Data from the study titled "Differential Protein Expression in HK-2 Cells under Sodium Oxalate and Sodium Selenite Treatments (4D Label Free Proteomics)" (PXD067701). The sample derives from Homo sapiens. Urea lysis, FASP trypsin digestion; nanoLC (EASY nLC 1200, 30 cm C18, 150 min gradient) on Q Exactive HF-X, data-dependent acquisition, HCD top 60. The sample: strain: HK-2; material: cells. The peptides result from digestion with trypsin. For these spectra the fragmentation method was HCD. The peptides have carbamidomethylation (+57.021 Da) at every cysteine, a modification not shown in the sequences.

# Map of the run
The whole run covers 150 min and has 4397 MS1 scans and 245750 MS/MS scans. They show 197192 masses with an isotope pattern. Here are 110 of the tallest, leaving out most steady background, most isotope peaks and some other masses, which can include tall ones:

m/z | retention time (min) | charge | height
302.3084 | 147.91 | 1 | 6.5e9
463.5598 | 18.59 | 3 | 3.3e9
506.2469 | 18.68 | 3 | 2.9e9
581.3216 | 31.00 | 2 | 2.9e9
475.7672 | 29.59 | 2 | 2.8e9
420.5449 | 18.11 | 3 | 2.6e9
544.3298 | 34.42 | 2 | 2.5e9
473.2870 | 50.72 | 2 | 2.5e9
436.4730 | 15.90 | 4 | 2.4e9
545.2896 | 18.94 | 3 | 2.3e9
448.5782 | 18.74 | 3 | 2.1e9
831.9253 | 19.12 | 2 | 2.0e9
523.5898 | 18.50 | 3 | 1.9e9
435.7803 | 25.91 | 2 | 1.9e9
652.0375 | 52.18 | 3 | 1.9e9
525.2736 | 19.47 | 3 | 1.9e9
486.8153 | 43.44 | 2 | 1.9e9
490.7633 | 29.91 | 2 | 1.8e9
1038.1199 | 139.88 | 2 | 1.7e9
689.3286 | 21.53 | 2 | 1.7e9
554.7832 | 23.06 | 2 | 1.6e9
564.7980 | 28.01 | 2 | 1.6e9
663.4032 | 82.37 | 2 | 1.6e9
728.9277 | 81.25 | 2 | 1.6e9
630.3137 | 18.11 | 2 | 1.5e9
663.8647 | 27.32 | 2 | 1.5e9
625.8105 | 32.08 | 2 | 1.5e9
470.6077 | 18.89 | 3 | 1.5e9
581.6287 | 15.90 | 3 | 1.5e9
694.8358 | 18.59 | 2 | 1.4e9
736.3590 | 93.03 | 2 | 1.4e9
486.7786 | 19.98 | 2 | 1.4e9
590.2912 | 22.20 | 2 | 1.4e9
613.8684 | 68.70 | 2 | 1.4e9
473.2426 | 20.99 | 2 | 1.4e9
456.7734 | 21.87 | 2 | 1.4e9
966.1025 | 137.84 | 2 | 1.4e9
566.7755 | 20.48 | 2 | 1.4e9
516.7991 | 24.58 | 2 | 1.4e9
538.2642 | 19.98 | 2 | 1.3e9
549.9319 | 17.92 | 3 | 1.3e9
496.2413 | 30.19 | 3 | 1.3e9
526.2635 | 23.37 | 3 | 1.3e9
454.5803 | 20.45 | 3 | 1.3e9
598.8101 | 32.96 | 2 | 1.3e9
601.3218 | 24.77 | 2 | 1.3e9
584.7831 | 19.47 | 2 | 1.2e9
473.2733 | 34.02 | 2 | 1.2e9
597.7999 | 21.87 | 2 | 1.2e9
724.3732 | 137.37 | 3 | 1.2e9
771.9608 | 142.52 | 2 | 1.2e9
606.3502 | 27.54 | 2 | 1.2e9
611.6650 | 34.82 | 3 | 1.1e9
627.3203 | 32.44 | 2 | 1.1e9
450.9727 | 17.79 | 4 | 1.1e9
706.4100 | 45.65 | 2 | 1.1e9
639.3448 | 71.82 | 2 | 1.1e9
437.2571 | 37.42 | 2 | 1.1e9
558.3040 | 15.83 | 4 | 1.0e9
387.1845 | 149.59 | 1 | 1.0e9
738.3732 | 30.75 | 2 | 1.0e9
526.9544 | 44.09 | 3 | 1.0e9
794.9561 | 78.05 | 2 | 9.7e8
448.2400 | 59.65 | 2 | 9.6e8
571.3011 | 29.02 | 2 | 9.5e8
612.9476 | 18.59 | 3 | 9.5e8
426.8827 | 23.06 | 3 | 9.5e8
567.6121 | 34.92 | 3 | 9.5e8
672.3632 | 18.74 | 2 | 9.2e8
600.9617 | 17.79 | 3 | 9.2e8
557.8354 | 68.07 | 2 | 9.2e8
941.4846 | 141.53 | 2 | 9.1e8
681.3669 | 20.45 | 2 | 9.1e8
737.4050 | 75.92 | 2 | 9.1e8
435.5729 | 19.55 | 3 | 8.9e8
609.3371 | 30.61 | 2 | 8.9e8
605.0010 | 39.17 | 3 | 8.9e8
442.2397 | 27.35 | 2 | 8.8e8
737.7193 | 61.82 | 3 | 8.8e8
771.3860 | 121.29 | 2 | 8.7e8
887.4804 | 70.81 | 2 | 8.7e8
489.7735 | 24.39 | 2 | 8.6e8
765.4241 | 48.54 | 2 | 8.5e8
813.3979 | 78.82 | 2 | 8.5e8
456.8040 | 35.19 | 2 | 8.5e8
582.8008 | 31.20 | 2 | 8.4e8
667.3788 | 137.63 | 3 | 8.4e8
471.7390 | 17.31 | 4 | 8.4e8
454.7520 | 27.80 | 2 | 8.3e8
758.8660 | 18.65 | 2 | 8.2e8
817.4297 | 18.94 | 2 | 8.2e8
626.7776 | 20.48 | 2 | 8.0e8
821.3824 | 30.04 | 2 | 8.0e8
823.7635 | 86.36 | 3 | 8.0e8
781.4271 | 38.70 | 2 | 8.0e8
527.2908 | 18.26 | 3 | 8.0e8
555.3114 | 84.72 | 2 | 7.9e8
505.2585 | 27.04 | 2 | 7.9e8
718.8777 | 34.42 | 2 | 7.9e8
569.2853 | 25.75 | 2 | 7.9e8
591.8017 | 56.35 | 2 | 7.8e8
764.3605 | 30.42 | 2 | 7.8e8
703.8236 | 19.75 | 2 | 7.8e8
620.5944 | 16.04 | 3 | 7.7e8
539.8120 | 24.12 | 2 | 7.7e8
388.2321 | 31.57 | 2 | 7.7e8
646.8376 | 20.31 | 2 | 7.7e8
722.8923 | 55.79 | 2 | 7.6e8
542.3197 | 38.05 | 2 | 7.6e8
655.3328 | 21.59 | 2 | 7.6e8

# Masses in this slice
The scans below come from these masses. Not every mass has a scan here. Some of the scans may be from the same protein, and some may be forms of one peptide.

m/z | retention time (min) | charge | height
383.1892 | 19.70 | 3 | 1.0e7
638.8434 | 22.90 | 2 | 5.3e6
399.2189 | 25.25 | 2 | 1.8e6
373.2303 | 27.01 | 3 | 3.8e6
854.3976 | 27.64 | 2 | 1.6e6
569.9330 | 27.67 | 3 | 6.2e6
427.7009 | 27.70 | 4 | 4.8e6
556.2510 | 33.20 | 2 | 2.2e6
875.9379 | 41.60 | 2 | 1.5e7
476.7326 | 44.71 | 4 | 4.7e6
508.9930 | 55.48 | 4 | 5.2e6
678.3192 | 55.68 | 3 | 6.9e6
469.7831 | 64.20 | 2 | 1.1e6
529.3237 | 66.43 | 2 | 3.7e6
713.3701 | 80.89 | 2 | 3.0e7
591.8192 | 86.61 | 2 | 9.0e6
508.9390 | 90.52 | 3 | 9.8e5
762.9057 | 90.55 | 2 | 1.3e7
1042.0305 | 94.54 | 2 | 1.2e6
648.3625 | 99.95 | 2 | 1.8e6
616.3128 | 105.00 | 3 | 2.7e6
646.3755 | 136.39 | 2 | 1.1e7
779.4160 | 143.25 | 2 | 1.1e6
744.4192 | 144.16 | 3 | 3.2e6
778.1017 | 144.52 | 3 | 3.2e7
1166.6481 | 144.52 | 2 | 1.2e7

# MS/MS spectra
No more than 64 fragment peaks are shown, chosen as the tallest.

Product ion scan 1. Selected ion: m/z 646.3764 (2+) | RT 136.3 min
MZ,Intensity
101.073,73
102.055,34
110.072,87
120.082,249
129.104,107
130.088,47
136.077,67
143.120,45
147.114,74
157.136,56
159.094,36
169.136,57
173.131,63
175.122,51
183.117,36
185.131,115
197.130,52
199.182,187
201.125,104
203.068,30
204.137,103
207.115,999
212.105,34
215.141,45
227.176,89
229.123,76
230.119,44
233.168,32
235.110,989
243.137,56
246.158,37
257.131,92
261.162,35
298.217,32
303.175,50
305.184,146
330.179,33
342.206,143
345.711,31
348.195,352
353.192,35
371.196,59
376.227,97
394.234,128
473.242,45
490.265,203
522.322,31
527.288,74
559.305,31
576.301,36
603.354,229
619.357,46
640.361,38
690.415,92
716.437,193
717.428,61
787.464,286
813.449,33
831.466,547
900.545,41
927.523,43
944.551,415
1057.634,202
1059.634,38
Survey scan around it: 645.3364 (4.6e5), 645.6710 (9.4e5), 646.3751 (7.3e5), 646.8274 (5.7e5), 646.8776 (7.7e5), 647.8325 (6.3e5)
Rank 1: SFLLDLLNATGK [secure]
Source protein: ATP-dependent RNA helicase DDX3X (DDX3X, O00571)
Fragment matches:
120.082: immonium F
129.104: y1-H2O
130.088: y1-NH3
147.114: y1
199.182: internal-LL-CO
204.137: y2
207.115: a2
227.176: internal-LL
233.168: internal-FL-CO
235.110: b2
261.162: internal-FL
305.184: y3
342.206: internal-LLD
348.195: b3
376.227: y4
473.242: y5-NH3
490.265: y5
576.301: b5
603.354: y6
716.437: y7
813.449: y8-H2O
831.466: y8
927.523: y9-NH3
944.551: y9
1057.634: y10

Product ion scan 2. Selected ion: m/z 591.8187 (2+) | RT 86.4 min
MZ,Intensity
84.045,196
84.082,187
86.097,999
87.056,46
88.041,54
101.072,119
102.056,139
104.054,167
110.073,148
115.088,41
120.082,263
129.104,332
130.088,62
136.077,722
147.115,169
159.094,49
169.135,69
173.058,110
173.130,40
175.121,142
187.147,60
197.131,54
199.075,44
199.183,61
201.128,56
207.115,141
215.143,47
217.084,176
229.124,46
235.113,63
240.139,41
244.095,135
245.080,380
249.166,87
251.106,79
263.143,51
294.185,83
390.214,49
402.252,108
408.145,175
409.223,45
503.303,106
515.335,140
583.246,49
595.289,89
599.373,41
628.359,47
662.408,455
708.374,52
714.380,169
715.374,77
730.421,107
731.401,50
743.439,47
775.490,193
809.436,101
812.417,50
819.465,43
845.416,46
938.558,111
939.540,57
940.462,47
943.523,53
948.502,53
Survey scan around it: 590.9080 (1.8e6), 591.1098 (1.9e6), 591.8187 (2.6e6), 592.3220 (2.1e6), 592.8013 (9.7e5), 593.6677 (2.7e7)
Rank 1: DEYIFLAVGR [secure]
Source protein: ATP-dependent RNA helicase DDX3X (DDX3X, O00571) (or a close relative)
Fragment matches:
84.045: immonium E-H2O
86.097: immonium L/I
88.041: a1
102.056: immonium E
120.082: immonium F
136.077: immonium Y
175.121: y1
217.084: a2
245.080: b2
402.252: y4
408.145: b3
515.335: y5
662.408: y6
775.490: y7
938.558: y8

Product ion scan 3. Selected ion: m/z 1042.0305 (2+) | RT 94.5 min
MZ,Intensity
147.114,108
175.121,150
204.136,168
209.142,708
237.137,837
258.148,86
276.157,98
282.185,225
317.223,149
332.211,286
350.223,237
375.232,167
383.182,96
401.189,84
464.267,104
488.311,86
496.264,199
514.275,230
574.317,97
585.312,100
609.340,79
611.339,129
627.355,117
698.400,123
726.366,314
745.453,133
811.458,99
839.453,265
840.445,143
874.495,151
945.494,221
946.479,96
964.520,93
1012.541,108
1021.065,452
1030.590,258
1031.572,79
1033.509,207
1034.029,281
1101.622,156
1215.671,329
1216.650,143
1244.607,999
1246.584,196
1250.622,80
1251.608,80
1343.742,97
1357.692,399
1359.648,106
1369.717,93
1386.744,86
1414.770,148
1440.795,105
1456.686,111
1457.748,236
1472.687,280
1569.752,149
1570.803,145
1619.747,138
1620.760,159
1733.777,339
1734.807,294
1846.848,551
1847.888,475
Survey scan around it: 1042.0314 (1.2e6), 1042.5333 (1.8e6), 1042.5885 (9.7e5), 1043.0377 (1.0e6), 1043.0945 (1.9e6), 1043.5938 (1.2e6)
Rank 1: HVINFDLPSDIEEYVHR [secure]
Source protein: ATP-dependent RNA helicase DDX3X (DDX3X, O00571) (or a close relative)
Fragment matches:
175.121: y1
209.142: a2
237.137: b2
332.211: b3-H2O
350.223: b3
464.267: b4
574.317: y4
611.339: b5
726.366: b6
811.458: a7
839.453: b7
945.494: y7
1033.509: prec-NH3++
1244.607: y10
1357.692: y11

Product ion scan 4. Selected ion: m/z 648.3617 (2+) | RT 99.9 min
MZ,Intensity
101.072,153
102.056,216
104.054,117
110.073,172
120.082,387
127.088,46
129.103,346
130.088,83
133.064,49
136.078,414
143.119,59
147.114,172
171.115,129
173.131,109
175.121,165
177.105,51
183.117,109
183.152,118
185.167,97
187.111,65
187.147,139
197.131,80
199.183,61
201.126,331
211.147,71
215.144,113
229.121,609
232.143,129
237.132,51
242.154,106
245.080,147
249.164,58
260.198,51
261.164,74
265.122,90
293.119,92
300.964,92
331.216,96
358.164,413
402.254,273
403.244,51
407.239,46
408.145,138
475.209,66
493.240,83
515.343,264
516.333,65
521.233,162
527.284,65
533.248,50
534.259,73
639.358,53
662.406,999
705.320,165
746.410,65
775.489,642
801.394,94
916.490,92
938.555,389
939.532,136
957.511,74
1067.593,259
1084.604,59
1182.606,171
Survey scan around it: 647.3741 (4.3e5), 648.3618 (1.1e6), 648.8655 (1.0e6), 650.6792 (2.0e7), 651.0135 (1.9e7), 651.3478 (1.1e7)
Relative to scan 2, this peptide measures about 113.09 Da heavier. The peaks in common include scan 2's y1, y4, y6, y7 and y8. Moved by the same mass: that scan's b2 to 358.164 (b3 here), b3 to 521.233 (b4 here).
Rank 1: LDEYIFLAVGR [secure]
Source protein: ATP-dependent RNA helicase DDX3X (DDX3X, O00571) (or a close relative)
Fragment matches:
102.056: immonium E
120.082: immonium F
136.078: immonium Y
143.119: internal-AV-CO
171.115: internal-AV
175.121: y1
201.126: a2
229.121: b2
232.143: y2
245.080: internal-DE
261.164: internal-IF
331.216: y3
358.164: b3
402.254: y4
408.145: internal-DEY
521.233: b4
639.358: prec-H2O++
662.406: y6
775.489: y7
938.555: y8
1067.593: y9

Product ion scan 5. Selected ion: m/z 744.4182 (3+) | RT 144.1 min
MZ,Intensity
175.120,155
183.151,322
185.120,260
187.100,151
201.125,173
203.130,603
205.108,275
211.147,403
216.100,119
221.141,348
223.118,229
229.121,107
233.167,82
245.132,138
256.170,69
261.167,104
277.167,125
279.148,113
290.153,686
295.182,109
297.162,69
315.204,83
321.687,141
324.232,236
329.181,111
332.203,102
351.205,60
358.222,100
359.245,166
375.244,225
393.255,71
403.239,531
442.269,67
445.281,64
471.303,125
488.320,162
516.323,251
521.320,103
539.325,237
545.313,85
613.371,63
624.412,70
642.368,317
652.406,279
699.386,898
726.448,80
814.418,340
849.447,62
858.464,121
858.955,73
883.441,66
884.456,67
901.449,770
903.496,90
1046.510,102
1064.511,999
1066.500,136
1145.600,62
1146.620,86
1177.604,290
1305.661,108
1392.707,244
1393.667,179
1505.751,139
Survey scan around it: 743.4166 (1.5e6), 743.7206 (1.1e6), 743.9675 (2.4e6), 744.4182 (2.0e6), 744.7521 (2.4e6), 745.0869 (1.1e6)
Rank 1: AAFLLPILSQIYSDGPGEALR [secure]
Source protein: ATP-dependent RNA helicase DDX3X (DDX3X, O00571)
Fragment matches:
175.120: y1
183.151: internal-LP-CO
201.125: internal-LS
211.147: internal-LP
216.100: internal-SQ
290.153: b3
321.687: y6++
324.232: internal-LLP
332.203: internal-AFL
359.245: y3
375.244: a4
403.239: b4
442.269: internal-ILSQ
471.303: internal-FLLP
516.323: b5
539.325: internal-PILSQ
545.313: y5
613.371: b6
642.368: y6
699.386: y7
814.418: y8
849.447: y16-H2O++
858.464: y16++
883.441: y9-H2O
901.449: y9
1046.510: y10-H2O
1064.511: y10
1177.604: y11
1305.661: y12
1392.707: y13

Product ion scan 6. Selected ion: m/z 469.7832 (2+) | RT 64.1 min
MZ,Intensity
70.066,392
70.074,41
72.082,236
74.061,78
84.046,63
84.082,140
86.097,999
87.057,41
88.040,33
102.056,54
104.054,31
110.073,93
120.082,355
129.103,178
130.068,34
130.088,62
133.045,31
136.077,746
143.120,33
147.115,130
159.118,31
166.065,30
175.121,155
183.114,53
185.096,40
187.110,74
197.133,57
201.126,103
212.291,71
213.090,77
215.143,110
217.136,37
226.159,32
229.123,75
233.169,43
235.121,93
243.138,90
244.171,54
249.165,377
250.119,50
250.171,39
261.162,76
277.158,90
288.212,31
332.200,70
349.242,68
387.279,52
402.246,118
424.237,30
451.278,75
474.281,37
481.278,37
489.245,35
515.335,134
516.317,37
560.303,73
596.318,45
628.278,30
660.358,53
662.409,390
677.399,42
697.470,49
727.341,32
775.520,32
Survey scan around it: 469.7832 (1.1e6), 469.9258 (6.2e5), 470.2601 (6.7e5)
Relative to scan 2, the neutral mass is about 244.07 Da lighter. Shared peaks include that scan's y1, y4, y5 and y6.
Rank 1: YIFLAVGR [probable]
Source protein: ATP-dependent RNA helicase DDX3X (DDX3X, O00571) (or a close relative)
Fragment matches:
72.082: immonium V
86.097: immonium L/I
120.082: immonium F
136.077: immonium Y
175.121: y1
233.169: internal-IF-CO
249.165: a2
261.162: internal-IF
277.158: b2
332.200: internal-FLA
402.246: y4
424.237: b3
515.335: y5
662.409: y6

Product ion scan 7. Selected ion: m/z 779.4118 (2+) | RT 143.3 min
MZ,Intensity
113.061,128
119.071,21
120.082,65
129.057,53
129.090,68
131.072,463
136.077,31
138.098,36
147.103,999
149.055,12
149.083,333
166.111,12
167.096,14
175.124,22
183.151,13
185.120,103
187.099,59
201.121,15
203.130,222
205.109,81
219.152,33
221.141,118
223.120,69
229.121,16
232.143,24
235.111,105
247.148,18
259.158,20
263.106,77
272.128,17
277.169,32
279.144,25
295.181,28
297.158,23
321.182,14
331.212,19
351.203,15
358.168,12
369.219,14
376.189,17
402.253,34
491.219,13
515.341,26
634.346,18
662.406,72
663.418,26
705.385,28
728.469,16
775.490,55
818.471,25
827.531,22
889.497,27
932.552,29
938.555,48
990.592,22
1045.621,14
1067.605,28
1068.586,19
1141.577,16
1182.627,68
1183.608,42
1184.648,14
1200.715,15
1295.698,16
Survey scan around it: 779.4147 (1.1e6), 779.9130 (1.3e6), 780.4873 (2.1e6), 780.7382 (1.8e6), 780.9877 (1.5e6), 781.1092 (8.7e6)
Relative to scan 4, the neutral mass is about 262.10 Da heavier. Recurring here: that scan's y1, y2, y3, y4, y6, y7, y8 and y9. Shifted by that mass: scan 4's b2 to 491.219 (b4 here).
Rank 1: DFLDEYIFLAVGR [secure]
Source protein: ATP-dependent RNA helicase DDX3X (DDX3X, O00571) (or a close relative)
Fragment matches:
120.082: immonium F
136.077: immonium Y
175.124: y1
232.143: y2
235.111: a2
263.106: b2
331.212: y3
376.189: b3
402.253: y4
491.219: b4
515.341: y5
662.406: y6
775.490: y7
938.555: y8
1067.605: y9
1182.627: y10

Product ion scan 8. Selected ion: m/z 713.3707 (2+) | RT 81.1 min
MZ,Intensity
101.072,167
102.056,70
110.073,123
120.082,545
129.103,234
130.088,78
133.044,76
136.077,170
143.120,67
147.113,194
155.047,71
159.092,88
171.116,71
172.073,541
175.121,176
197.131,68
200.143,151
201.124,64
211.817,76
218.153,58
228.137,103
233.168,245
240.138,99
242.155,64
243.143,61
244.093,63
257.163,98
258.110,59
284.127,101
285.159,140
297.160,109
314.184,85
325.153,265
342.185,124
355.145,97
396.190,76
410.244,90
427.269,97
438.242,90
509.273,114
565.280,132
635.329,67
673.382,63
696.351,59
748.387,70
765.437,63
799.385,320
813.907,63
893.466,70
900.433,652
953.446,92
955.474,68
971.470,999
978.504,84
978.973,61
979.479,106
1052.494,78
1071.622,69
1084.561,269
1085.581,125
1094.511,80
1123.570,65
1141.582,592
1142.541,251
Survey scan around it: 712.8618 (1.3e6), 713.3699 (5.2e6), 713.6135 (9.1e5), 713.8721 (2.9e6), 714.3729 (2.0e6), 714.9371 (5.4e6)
Rank 1: GNLGLATSFFNER [secure]
Source protein: ATP-dependent RNA helicase DDX3X (DDX3X, O00571)
Fragment matches:
102.056: immonium E
120.082: immonium F
143.120: internal-LG-CO
155.047: b2-NH3
171.116: internal-LG
172.073: b2
175.121: y1
200.143: internal-NL-CO
228.137: internal-NL
242.155: internal-GLA
257.163: a3
285.159: b3
314.184: a4
325.153: b4-NH3
342.185: b4
438.242: b5-NH3
509.273: b6-NH3
565.280: y4
799.385: y6
900.433: y7
971.470: y8
1084.561: y9
1123.570: y10-H2O
1141.582: y10

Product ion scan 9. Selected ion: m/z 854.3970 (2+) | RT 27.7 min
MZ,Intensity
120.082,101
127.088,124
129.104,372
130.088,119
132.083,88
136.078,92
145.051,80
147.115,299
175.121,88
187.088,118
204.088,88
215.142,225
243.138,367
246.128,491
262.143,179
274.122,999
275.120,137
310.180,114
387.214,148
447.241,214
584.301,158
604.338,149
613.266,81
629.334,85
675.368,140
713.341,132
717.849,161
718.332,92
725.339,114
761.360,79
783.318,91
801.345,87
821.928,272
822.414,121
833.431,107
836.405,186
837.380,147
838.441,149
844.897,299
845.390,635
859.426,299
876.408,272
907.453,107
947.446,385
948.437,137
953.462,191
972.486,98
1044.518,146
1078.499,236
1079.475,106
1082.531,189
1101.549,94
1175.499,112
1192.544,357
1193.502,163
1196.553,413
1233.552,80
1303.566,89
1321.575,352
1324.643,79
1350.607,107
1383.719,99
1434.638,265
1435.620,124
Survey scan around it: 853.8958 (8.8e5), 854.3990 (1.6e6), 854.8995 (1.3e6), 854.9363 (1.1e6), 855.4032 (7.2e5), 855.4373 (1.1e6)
Rank 1: SWLENMAYEHHYK [secure]
Source protein: ATP-dependent RNA helicase DDX3X (DDX3X, O00571) (or a close relative)
Fragment matches:
129.104: y1-H2O
130.088: y1-NH3
136.078: immonium Y
147.115: y1
215.142: internal-LE-CO
243.138: internal-LE
246.128: a2
274.122: b2
310.180: y2
447.241: y3
584.301: y4
613.266: b5-NH3
713.341: y5
845.390: prec-H2O++
876.408: y6
947.446: y7
1078.499: y8
1175.499: y9-NH3
1192.544: y9
1303.566: y10-H2O
1321.575: y10

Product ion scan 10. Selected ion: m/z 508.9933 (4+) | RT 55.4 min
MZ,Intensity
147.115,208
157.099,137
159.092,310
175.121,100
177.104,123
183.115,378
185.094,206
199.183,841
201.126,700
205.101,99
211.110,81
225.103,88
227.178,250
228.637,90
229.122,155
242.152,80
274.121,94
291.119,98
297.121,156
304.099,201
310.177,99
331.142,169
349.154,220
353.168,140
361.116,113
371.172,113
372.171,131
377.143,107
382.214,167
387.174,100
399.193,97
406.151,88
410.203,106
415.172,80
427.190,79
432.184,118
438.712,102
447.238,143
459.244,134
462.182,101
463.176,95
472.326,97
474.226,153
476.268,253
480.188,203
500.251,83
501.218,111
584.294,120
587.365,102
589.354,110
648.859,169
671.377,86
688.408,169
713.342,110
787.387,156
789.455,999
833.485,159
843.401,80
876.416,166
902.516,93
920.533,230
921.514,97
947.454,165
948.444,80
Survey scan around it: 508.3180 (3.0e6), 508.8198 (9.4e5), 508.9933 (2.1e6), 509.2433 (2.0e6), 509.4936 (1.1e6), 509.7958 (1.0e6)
Relative to scan 9, the neutral mass is about 325.16 Da heavier. Recurring here: scan 9's y1, y2, y3, y4, y5, y6 and y7.
Rank 1: EVPSWLENMAYEHHYK [secure]
Source protein: ATP-dependent RNA helicase DDX3X (DDX3X, O00571) (or a close relative)
Fragment matches:
147.115: y1
159.092: immonium W
201.126: a2
211.110: b2-H2O
229.122: b2
310.177: y2
371.172: internal-PSW
438.712: y6++
447.238: y3
474.226: y7++
501.218: internal-AYEH
584.294: y4
713.342: y5
876.416: y6
947.454: y7

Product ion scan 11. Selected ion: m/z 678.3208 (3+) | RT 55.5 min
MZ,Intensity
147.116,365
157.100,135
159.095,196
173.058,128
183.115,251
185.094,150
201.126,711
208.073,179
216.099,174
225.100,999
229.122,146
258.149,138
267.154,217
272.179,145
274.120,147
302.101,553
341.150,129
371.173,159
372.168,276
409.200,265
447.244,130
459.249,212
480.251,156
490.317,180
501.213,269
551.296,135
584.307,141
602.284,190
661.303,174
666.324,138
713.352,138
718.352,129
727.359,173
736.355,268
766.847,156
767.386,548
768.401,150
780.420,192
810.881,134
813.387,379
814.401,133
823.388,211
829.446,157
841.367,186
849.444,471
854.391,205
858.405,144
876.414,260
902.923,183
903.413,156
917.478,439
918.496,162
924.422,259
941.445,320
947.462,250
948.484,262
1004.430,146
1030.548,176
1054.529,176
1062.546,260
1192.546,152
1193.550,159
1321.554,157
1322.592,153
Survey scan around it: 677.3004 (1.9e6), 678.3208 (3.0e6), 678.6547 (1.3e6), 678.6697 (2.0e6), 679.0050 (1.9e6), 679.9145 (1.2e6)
The same neutral mass as scan 10, at another charge and at about the same time. The peaks in common include that scan's b2, y1, y3, y4, y5, y6 and y7.
Rank 1: EVPSWLENMAYEHHYK [probable]
Source protein: ATP-dependent RNA helicase DDX3X (DDX3X, O00571) (or a close relative)
Fragment matches:
147.116: y1
159.095: immonium W
201.126: a2
229.122: b2
447.244: y3
584.307: y4
602.284: y14+++
661.303: y10++
713.352: y5
810.881: y12++
854.391: y13++
858.405: y6-H2O
876.414: y6
902.923: y14++
947.462: y7
1192.546: y9
1193.550: y9 13C

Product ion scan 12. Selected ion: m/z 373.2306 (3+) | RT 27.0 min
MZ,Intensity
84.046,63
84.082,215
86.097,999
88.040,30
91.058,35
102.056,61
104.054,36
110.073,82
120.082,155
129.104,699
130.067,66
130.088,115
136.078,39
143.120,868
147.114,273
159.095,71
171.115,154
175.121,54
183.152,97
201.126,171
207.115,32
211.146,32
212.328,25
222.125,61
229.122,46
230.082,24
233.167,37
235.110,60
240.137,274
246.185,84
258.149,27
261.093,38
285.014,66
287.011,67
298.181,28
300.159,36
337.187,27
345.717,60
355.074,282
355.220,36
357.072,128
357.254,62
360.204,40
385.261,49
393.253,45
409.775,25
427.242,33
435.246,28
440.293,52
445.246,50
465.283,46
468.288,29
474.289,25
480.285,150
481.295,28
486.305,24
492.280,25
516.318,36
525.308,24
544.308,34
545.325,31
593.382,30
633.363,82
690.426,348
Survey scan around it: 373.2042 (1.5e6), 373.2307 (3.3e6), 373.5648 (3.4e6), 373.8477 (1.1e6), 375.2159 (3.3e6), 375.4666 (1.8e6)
Rank 1: GLEKPISFVK [secure]
Source protein: NBAS subunit of NRZ tethering complex (NBAS, A2RRP1)
Fragment matches:
84.046: immonium E-H2O
84.082: immonium K-NH3
86.097: immonium L/I
102.056: immonium E
120.082: immonium F
129.104: y1-H2O
130.088: y1-NH3
143.120: a2
147.114: y1
171.115: b2
183.152: internal-PI-CO
201.126: internal-IS
207.115: internal-SF-CO
211.146: internal-PI
235.110: internal-SF
240.137: internal-EK-H2O
246.185: y2
258.149: internal-EK
298.181: internal-PIS
300.159: b3
345.717: y6++
393.253: y3
445.246: internal-PISF
465.283: y8-H2O++
468.288: internal-LEKP
474.289: y8++
480.285: y4
525.308: b5
690.426: y6

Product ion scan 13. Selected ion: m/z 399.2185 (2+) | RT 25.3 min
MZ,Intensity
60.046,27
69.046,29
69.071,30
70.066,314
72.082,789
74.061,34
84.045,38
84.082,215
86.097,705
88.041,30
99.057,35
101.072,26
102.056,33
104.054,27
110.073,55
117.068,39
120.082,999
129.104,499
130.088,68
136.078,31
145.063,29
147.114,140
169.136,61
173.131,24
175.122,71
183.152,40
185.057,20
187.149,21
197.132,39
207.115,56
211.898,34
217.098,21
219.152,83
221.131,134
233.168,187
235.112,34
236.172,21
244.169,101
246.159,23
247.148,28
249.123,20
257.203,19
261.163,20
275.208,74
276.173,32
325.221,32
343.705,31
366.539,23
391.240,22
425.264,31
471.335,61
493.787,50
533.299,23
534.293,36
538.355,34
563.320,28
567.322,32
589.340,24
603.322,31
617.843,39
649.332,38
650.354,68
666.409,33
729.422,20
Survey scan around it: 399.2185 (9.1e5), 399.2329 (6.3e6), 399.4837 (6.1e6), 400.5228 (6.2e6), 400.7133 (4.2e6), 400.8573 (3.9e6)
Rank 1: FSATFPK [favoured]
Source protein: ATP-dependent RNA helicase DDX3X (DDX3X, O00571) (or a close relative), if the peptide is right
Fragment matches:
60.046: immonium S
70.066: immonium P
74.061: immonium T
84.082: immonium K-NH3
120.082: immonium F
129.104: y1-H2O
130.088: y1-NH3
147.114: y1
207.115: a2
217.098: b2-H2O
235.112: b2
244.169: y2
391.240: y3
563.320: y5
650.354: y6

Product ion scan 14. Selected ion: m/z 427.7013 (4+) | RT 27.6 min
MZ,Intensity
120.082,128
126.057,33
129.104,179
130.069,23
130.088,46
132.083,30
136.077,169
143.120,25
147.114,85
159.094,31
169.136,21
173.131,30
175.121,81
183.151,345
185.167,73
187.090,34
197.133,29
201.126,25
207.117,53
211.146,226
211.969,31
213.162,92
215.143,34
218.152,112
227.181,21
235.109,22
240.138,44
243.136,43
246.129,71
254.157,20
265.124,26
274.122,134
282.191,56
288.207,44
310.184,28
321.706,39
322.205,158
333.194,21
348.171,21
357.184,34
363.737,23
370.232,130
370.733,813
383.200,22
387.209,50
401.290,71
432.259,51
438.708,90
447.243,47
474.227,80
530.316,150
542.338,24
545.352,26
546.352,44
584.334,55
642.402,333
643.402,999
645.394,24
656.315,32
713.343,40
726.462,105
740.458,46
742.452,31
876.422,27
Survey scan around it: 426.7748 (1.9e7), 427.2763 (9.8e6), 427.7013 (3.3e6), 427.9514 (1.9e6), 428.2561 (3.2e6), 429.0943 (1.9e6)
Same neutral mass as scan 9, in a different charge state and at about the same time. Recurring here: scan 9's b2, y1, y3 and y5.
Rank 1: SWLENMAYEHHYK [probable]
Source protein: ATP-dependent RNA helicase DDX3X (DDX3X, O00571) (or a close relative)
Fragment matches:
129.104: y1-H2O
130.088: y1-NH3
136.077: immonium Y
147.114: y1
159.094: immonium W
246.129: a2
274.122: b2
348.171: y5-H2O++
387.209: b3
438.708: y6++
447.243: y3
474.227: y7++
713.343: y5

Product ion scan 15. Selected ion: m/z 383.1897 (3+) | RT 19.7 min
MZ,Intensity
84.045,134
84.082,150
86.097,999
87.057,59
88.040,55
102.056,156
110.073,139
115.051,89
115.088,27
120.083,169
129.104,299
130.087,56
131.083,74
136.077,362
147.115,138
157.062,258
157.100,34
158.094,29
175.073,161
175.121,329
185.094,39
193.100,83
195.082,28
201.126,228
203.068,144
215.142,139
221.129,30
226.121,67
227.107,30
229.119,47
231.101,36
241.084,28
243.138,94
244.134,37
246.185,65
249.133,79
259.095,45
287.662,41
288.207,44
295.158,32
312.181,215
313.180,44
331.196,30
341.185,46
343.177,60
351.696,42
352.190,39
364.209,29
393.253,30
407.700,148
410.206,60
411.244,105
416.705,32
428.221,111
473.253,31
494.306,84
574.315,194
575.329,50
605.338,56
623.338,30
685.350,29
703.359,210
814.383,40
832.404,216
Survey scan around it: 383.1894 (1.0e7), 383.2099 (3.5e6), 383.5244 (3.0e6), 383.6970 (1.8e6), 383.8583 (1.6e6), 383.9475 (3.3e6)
Rank 1: SDIEEYVHR [secure]
Source protein: ATP-dependent RNA helicase DDX3X (DDX3X, O00571) (or a close relative)
Fragment matches:
84.045: immonium E-H2O
86.097: immonium L/I
88.040: immonium D
102.056: immonium E
110.073: immonium H
136.077: immonium Y
158.094: y1-NH3
175.073: a2
175.121: y1
201.126: internal-DI-CO
203.068: b2
215.142: internal-IE-CO
229.119: internal-DI
231.101: internal-EE-CO
241.084: internal-EE-H2O
243.138: internal-IE
259.095: internal-EE
287.662: y4++
295.158: y2-NH3
312.181: y2
343.177: y5-H2O++
407.700: y6-H2O++
416.705: y6++
473.253: y7++
574.315: y4
685.350: y5-H2O
703.359: y5
832.404: y6

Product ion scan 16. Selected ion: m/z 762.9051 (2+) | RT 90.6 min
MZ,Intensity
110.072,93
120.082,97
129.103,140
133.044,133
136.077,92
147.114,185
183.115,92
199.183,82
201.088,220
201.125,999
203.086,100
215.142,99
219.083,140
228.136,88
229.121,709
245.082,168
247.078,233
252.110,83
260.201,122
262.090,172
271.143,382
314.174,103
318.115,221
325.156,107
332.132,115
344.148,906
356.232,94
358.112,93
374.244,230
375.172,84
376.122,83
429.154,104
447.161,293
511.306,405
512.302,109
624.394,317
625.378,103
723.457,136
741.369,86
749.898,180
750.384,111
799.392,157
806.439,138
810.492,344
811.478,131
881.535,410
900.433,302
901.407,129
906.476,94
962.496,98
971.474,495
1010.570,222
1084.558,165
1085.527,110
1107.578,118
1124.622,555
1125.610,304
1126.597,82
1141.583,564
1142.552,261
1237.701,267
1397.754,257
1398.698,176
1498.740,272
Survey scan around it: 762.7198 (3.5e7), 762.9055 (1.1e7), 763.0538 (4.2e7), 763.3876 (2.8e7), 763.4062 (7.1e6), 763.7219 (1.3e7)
Relative to scan 8, the neutral mass is about 99.07 Da heavier. Recurring here: that scan's y6, y7, y8, y9 and y10. Moved by the same mass: that scan's b2 to 271.143 (b3 here).
Rank 1: VGNLGLATSFFNER [probable]
Source protein: ATP-dependent RNA helicase DDX3X (DDX3X, O00571)
Fragment matches:
120.082: immonium F
129.103: a2
271.143: b3
625.378: b7
799.392: y6
900.433: y7
971.474: y8
1084.558: y9
1141.583: y10
Probable second peptide in the scan: VEDMAELTCLNEASVLHNLK (3+), giving y1 147.114, b2 229.121, y2 260.201, b3 344.148, y3 374.244, y4 511.306, y5 624.394, y6 723.457, y7 810.492, y8 881.535, y10 1124.622, y11 1237.701

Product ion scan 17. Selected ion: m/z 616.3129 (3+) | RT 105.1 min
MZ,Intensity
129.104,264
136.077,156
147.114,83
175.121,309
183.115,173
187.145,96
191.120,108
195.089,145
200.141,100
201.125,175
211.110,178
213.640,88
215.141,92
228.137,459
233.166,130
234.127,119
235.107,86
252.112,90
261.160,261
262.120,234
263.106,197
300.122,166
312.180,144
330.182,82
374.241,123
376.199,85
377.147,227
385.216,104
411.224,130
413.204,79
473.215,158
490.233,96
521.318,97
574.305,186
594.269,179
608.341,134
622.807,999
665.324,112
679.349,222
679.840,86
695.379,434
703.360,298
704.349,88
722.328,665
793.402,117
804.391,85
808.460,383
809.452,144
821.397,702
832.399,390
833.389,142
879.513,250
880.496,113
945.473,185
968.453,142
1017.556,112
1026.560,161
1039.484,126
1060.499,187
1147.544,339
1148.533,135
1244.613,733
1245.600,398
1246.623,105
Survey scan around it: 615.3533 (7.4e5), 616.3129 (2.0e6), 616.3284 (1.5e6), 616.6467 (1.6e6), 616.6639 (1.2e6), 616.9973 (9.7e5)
Compared with scan 3, this peptide measures about 236.13 Da lighter. Recurring here: that scan's y1, y4, y7 and y10. Shifted by that mass: scan 3's b4 to 228.137 (b2 here), b6 to 490.233 (b4 here).
Rank 1: INFDLPSDIEEYVHR [secure]
Source protein: ATP-dependent RNA helicase DDX3X (DDX3X, O00571) (or a close relative)
Fragment matches:
136.077: immonium Y
175.121: y1
200.141: a2
211.110: b2-NH3
228.137: b2
300.122: internal-PSD
312.180: y2
377.147: internal-NFD
413.204: internal-DLPS
473.215: b4-NH3
490.233: b4
574.305: y4
622.807: y10++
679.349: y11++
703.360: y5
832.399: y6
945.473: y7
1060.499: y8
1147.544: y9
1244.613: y10

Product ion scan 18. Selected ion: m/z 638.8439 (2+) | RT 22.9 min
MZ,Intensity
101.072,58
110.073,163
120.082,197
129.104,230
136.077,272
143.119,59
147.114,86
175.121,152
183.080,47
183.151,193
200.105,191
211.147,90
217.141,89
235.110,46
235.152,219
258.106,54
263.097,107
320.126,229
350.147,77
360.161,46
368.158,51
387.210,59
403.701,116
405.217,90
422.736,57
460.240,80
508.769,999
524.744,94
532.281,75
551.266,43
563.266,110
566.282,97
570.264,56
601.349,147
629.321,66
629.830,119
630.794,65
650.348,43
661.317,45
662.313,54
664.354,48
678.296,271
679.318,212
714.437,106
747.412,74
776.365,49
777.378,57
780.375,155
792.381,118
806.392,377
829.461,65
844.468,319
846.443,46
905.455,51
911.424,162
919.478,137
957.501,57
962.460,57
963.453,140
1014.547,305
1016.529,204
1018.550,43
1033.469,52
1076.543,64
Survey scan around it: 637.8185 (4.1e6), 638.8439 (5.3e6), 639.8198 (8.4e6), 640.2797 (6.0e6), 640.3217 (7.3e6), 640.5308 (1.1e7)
Rank 1: VYGGADIGQQIR [probable]
Source protein: ATP-dependent RNA helicase DDX3X (DDX3X, O00571) (or a close relative)
Fragment matches:
101.072: immonium Q
136.077: immonium Y
175.121: y1
601.349: y5
714.437: y6
829.461: y7
1014.547: y10

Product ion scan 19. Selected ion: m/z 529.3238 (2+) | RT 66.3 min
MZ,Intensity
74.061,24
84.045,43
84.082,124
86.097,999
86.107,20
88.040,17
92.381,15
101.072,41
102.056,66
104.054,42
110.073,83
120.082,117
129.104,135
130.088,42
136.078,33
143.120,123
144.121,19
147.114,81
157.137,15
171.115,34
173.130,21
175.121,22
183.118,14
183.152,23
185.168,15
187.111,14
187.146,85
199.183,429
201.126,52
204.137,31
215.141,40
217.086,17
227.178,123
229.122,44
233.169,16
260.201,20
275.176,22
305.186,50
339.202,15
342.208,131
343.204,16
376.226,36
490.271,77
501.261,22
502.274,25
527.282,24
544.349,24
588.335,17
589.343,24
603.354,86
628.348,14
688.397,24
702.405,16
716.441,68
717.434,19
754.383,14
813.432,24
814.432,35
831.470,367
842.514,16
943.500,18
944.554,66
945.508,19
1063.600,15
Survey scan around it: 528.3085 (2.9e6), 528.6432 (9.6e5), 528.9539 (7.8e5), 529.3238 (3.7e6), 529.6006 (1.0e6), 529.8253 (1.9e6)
Against scan 1, this peptide measures about 234.11 Da lighter. Shared peaks include scan 1's y2, y3, y4, y5, y6, y7, y8 and y9.
Rank 1: LLDLLNATGK [secure]
Source protein: ATP-dependent RNA helicase DDX3X (DDX3X, O00571)
Fragment matches:
74.061: immonium T
84.082: immonium K-NH3
86.097: immonium L/I
88.040: immonium D
129.104: y1-H2O
130.088: y1-NH3
147.114: y1
187.111: y2-NH3
199.183: a2
201.126: internal-LD-CO
204.137: y2
227.178: b2
229.122: internal-LD
305.186: y3
342.208: b3
376.226: y4
490.271: y5
603.354: y6
716.441: y7
814.432: y8-NH3
831.470: y8
944.554: y9

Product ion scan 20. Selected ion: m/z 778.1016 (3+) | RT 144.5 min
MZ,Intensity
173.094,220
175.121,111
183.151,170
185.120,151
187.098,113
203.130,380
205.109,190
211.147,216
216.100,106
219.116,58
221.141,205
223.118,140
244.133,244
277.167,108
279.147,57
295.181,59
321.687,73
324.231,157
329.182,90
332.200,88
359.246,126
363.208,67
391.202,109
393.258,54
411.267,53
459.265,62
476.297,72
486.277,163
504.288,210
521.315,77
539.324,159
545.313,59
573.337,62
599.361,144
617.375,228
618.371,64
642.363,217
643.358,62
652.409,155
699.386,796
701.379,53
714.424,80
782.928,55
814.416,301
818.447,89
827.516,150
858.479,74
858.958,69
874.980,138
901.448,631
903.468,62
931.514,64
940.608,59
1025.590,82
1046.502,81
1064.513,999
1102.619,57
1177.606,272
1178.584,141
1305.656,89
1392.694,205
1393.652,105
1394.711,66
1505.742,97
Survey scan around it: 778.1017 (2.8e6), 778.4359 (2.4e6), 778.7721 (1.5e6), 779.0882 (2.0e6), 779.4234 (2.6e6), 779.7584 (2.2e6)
Against scan 5, this peptide measures about 101.05 Da heavier. Recurring here: scan 5's y6++, y7, y8, y9, y10, y11, y12 and y13. Shifted by that mass: scan 5's b3 to 391.202 (b4 here), b4 to 504.288 (b5 here), b5 to 617.375 (b6 here), b6 to 714.424 (b7 here).
Rank 1: TAAFLLPILSQIYSDGPGEALR [secure]
Source protein: ATP-dependent RNA helicase DDX3X (DDX3X, O00571)
Fragment matches:
173.094: b2
175.121: y1
183.151: internal-LP-CO
211.147: internal-LP
216.100: internal-SQ
219.116: internal-AF
244.133: b3
321.687: y6++
324.231: internal-LLP
332.200: internal-AFL
359.246: y3
363.208: a4
391.202: b4
411.267: internal-PILS
486.277: b5-H2O
504.288: b5
539.324: internal-PILSQ
545.313: y5
599.361: b6-H2O
617.375: b6
642.363: y6
652.409: internal-PILSQI
699.386: y7
714.424: b7
814.416: y8
827.516: b8
901.448: y9
940.608: b9
1046.502: y10-H2O
1064.513: y10
1177.606: y11
1305.656: y12
1392.694: y13

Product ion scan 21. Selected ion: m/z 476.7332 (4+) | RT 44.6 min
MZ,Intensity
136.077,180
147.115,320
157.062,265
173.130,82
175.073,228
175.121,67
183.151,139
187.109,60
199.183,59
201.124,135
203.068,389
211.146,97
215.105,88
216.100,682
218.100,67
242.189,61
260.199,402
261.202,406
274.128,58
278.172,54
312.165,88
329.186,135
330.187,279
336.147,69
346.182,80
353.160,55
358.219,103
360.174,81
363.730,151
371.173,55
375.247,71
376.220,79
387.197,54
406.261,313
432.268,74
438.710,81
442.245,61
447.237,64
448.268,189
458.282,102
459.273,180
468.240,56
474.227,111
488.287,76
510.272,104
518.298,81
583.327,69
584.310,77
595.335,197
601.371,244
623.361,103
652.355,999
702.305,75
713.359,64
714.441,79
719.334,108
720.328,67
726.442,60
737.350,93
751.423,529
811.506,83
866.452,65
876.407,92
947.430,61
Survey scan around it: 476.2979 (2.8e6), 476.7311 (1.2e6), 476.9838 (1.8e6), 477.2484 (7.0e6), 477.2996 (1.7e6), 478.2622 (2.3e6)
Rank 1: VPSWLENMAYEHHYK [uncertain]
Source protein: ATP-dependent RNA helicase DDX3X (DDX3X, O00571) (or a close relative), if the peptide is right
Fragment matches:
136.077: immonium Y
147.115: y1
360.174: y8+++
438.710: y6++
447.237: y3
474.227: y7++
583.327: b5
584.310: y4
720.328: b12-H2O++
876.407: y6
947.430: y7

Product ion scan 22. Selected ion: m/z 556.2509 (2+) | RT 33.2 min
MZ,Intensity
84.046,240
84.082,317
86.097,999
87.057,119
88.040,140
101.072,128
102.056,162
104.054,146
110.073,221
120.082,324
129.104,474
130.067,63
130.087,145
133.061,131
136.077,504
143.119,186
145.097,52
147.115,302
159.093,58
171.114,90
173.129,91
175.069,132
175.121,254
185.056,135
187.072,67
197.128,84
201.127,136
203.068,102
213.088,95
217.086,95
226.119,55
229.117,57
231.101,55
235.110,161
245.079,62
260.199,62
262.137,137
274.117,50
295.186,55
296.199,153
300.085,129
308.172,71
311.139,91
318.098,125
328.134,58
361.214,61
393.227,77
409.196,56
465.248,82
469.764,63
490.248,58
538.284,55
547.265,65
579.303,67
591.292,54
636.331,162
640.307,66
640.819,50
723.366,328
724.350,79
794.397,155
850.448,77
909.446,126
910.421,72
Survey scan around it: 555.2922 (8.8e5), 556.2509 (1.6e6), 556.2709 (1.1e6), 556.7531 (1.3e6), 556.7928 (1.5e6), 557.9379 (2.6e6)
Rank 1: DSDASGWAFR [secure]
Source protein: Zinc finger CCCH domain-containing protein 7B (ZC3H7B, Q9UGR2)
Fragment matches:
88.040: a1
120.082: immonium F
159.093: immonium W
175.069: a2
175.121: y1
185.056: b2-H2O
203.068: b2
300.085: b3-H2O
318.098: b3
393.227: y3
579.303: y4
636.331: y5
723.366: y6
794.397: y7

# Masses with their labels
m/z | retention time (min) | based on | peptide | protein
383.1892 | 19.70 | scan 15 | SDIEEYVHR | DDX3X (or a close relative)
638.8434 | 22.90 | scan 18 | VYGGADIGQQIR | DDX3X (or a close relative)
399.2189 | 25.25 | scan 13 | FSATFPK (uncertain) | DDX3X (or a close relative), if the peptide is right
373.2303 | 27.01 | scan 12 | GLEKPISFVK | NBAS
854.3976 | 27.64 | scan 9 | SWLENMAYEHHYK | DDX3X (or a close relative)
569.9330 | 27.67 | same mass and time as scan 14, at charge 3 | SWLENMAYEHHYK | DDX3X (or a close relative)
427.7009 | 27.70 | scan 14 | SWLENMAYEHHYK | DDX3X (or a close relative)
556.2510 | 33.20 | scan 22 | DSDASGWAFR | ZC3H7B
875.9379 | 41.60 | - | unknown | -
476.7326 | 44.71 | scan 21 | VPSWLENMAYEHHYK (only a guess) | DDX3X (or a close relative), if the peptide is right
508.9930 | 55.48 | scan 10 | EVPSWLENMAYEHHYK | DDX3X (or a close relative)
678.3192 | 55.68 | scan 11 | EVPSWLENMAYEHHYK | DDX3X (or a close relative)
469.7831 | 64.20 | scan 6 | YIFLAVGR | DDX3X (or a close relative)
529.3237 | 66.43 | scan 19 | LLDLLNATGK | DDX3X
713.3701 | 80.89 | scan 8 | GNLGLATSFFNER | DDX3X
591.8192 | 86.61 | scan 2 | DEYIFLAVGR | DDX3X (or a close relative)
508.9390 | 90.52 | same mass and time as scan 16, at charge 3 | VGNLGLATSFFNER | DDX3X
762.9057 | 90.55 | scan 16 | VGNLGLATSFFNER | DDX3X
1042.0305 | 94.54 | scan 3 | HVINFDLPSDIEEYVHR | DDX3X (or a close relative)
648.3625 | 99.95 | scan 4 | LDEYIFLAVGR | DDX3X (or a close relative)
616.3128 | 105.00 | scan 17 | INFDLPSDIEEYVHR | DDX3X (or a close relative)
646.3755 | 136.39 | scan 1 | SFLLDLLNATGK | DDX3X
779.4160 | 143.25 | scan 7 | DFLDEYIFLAVGR | DDX3X (or a close relative)
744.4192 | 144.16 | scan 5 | AAFLLPILSQIYSDGPGEALR | DDX3X
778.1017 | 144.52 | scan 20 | TAAFLLPILSQIYSDGPGEALR | DDX3X
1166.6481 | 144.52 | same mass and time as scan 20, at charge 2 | TAAFLLPILSQIYSDGPGEALR | DDX3X

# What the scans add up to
- Scans 1, 2, 3, 4, 5, 6, 7, 8, 9, 10, 11, 14, 15, 16, 17, 18, 19 and 20: 16 peptides of ATP-dependent RNA helicase DDX3X (DDX3X, O00571). These scans cover residues 231-252, 300-311, 395-407, 429-440, 512-528, 535-548 and 566-581 of its 662 residues. 10 of the peptides could also come from a close relative. Scans 13 and 21 may belong here too.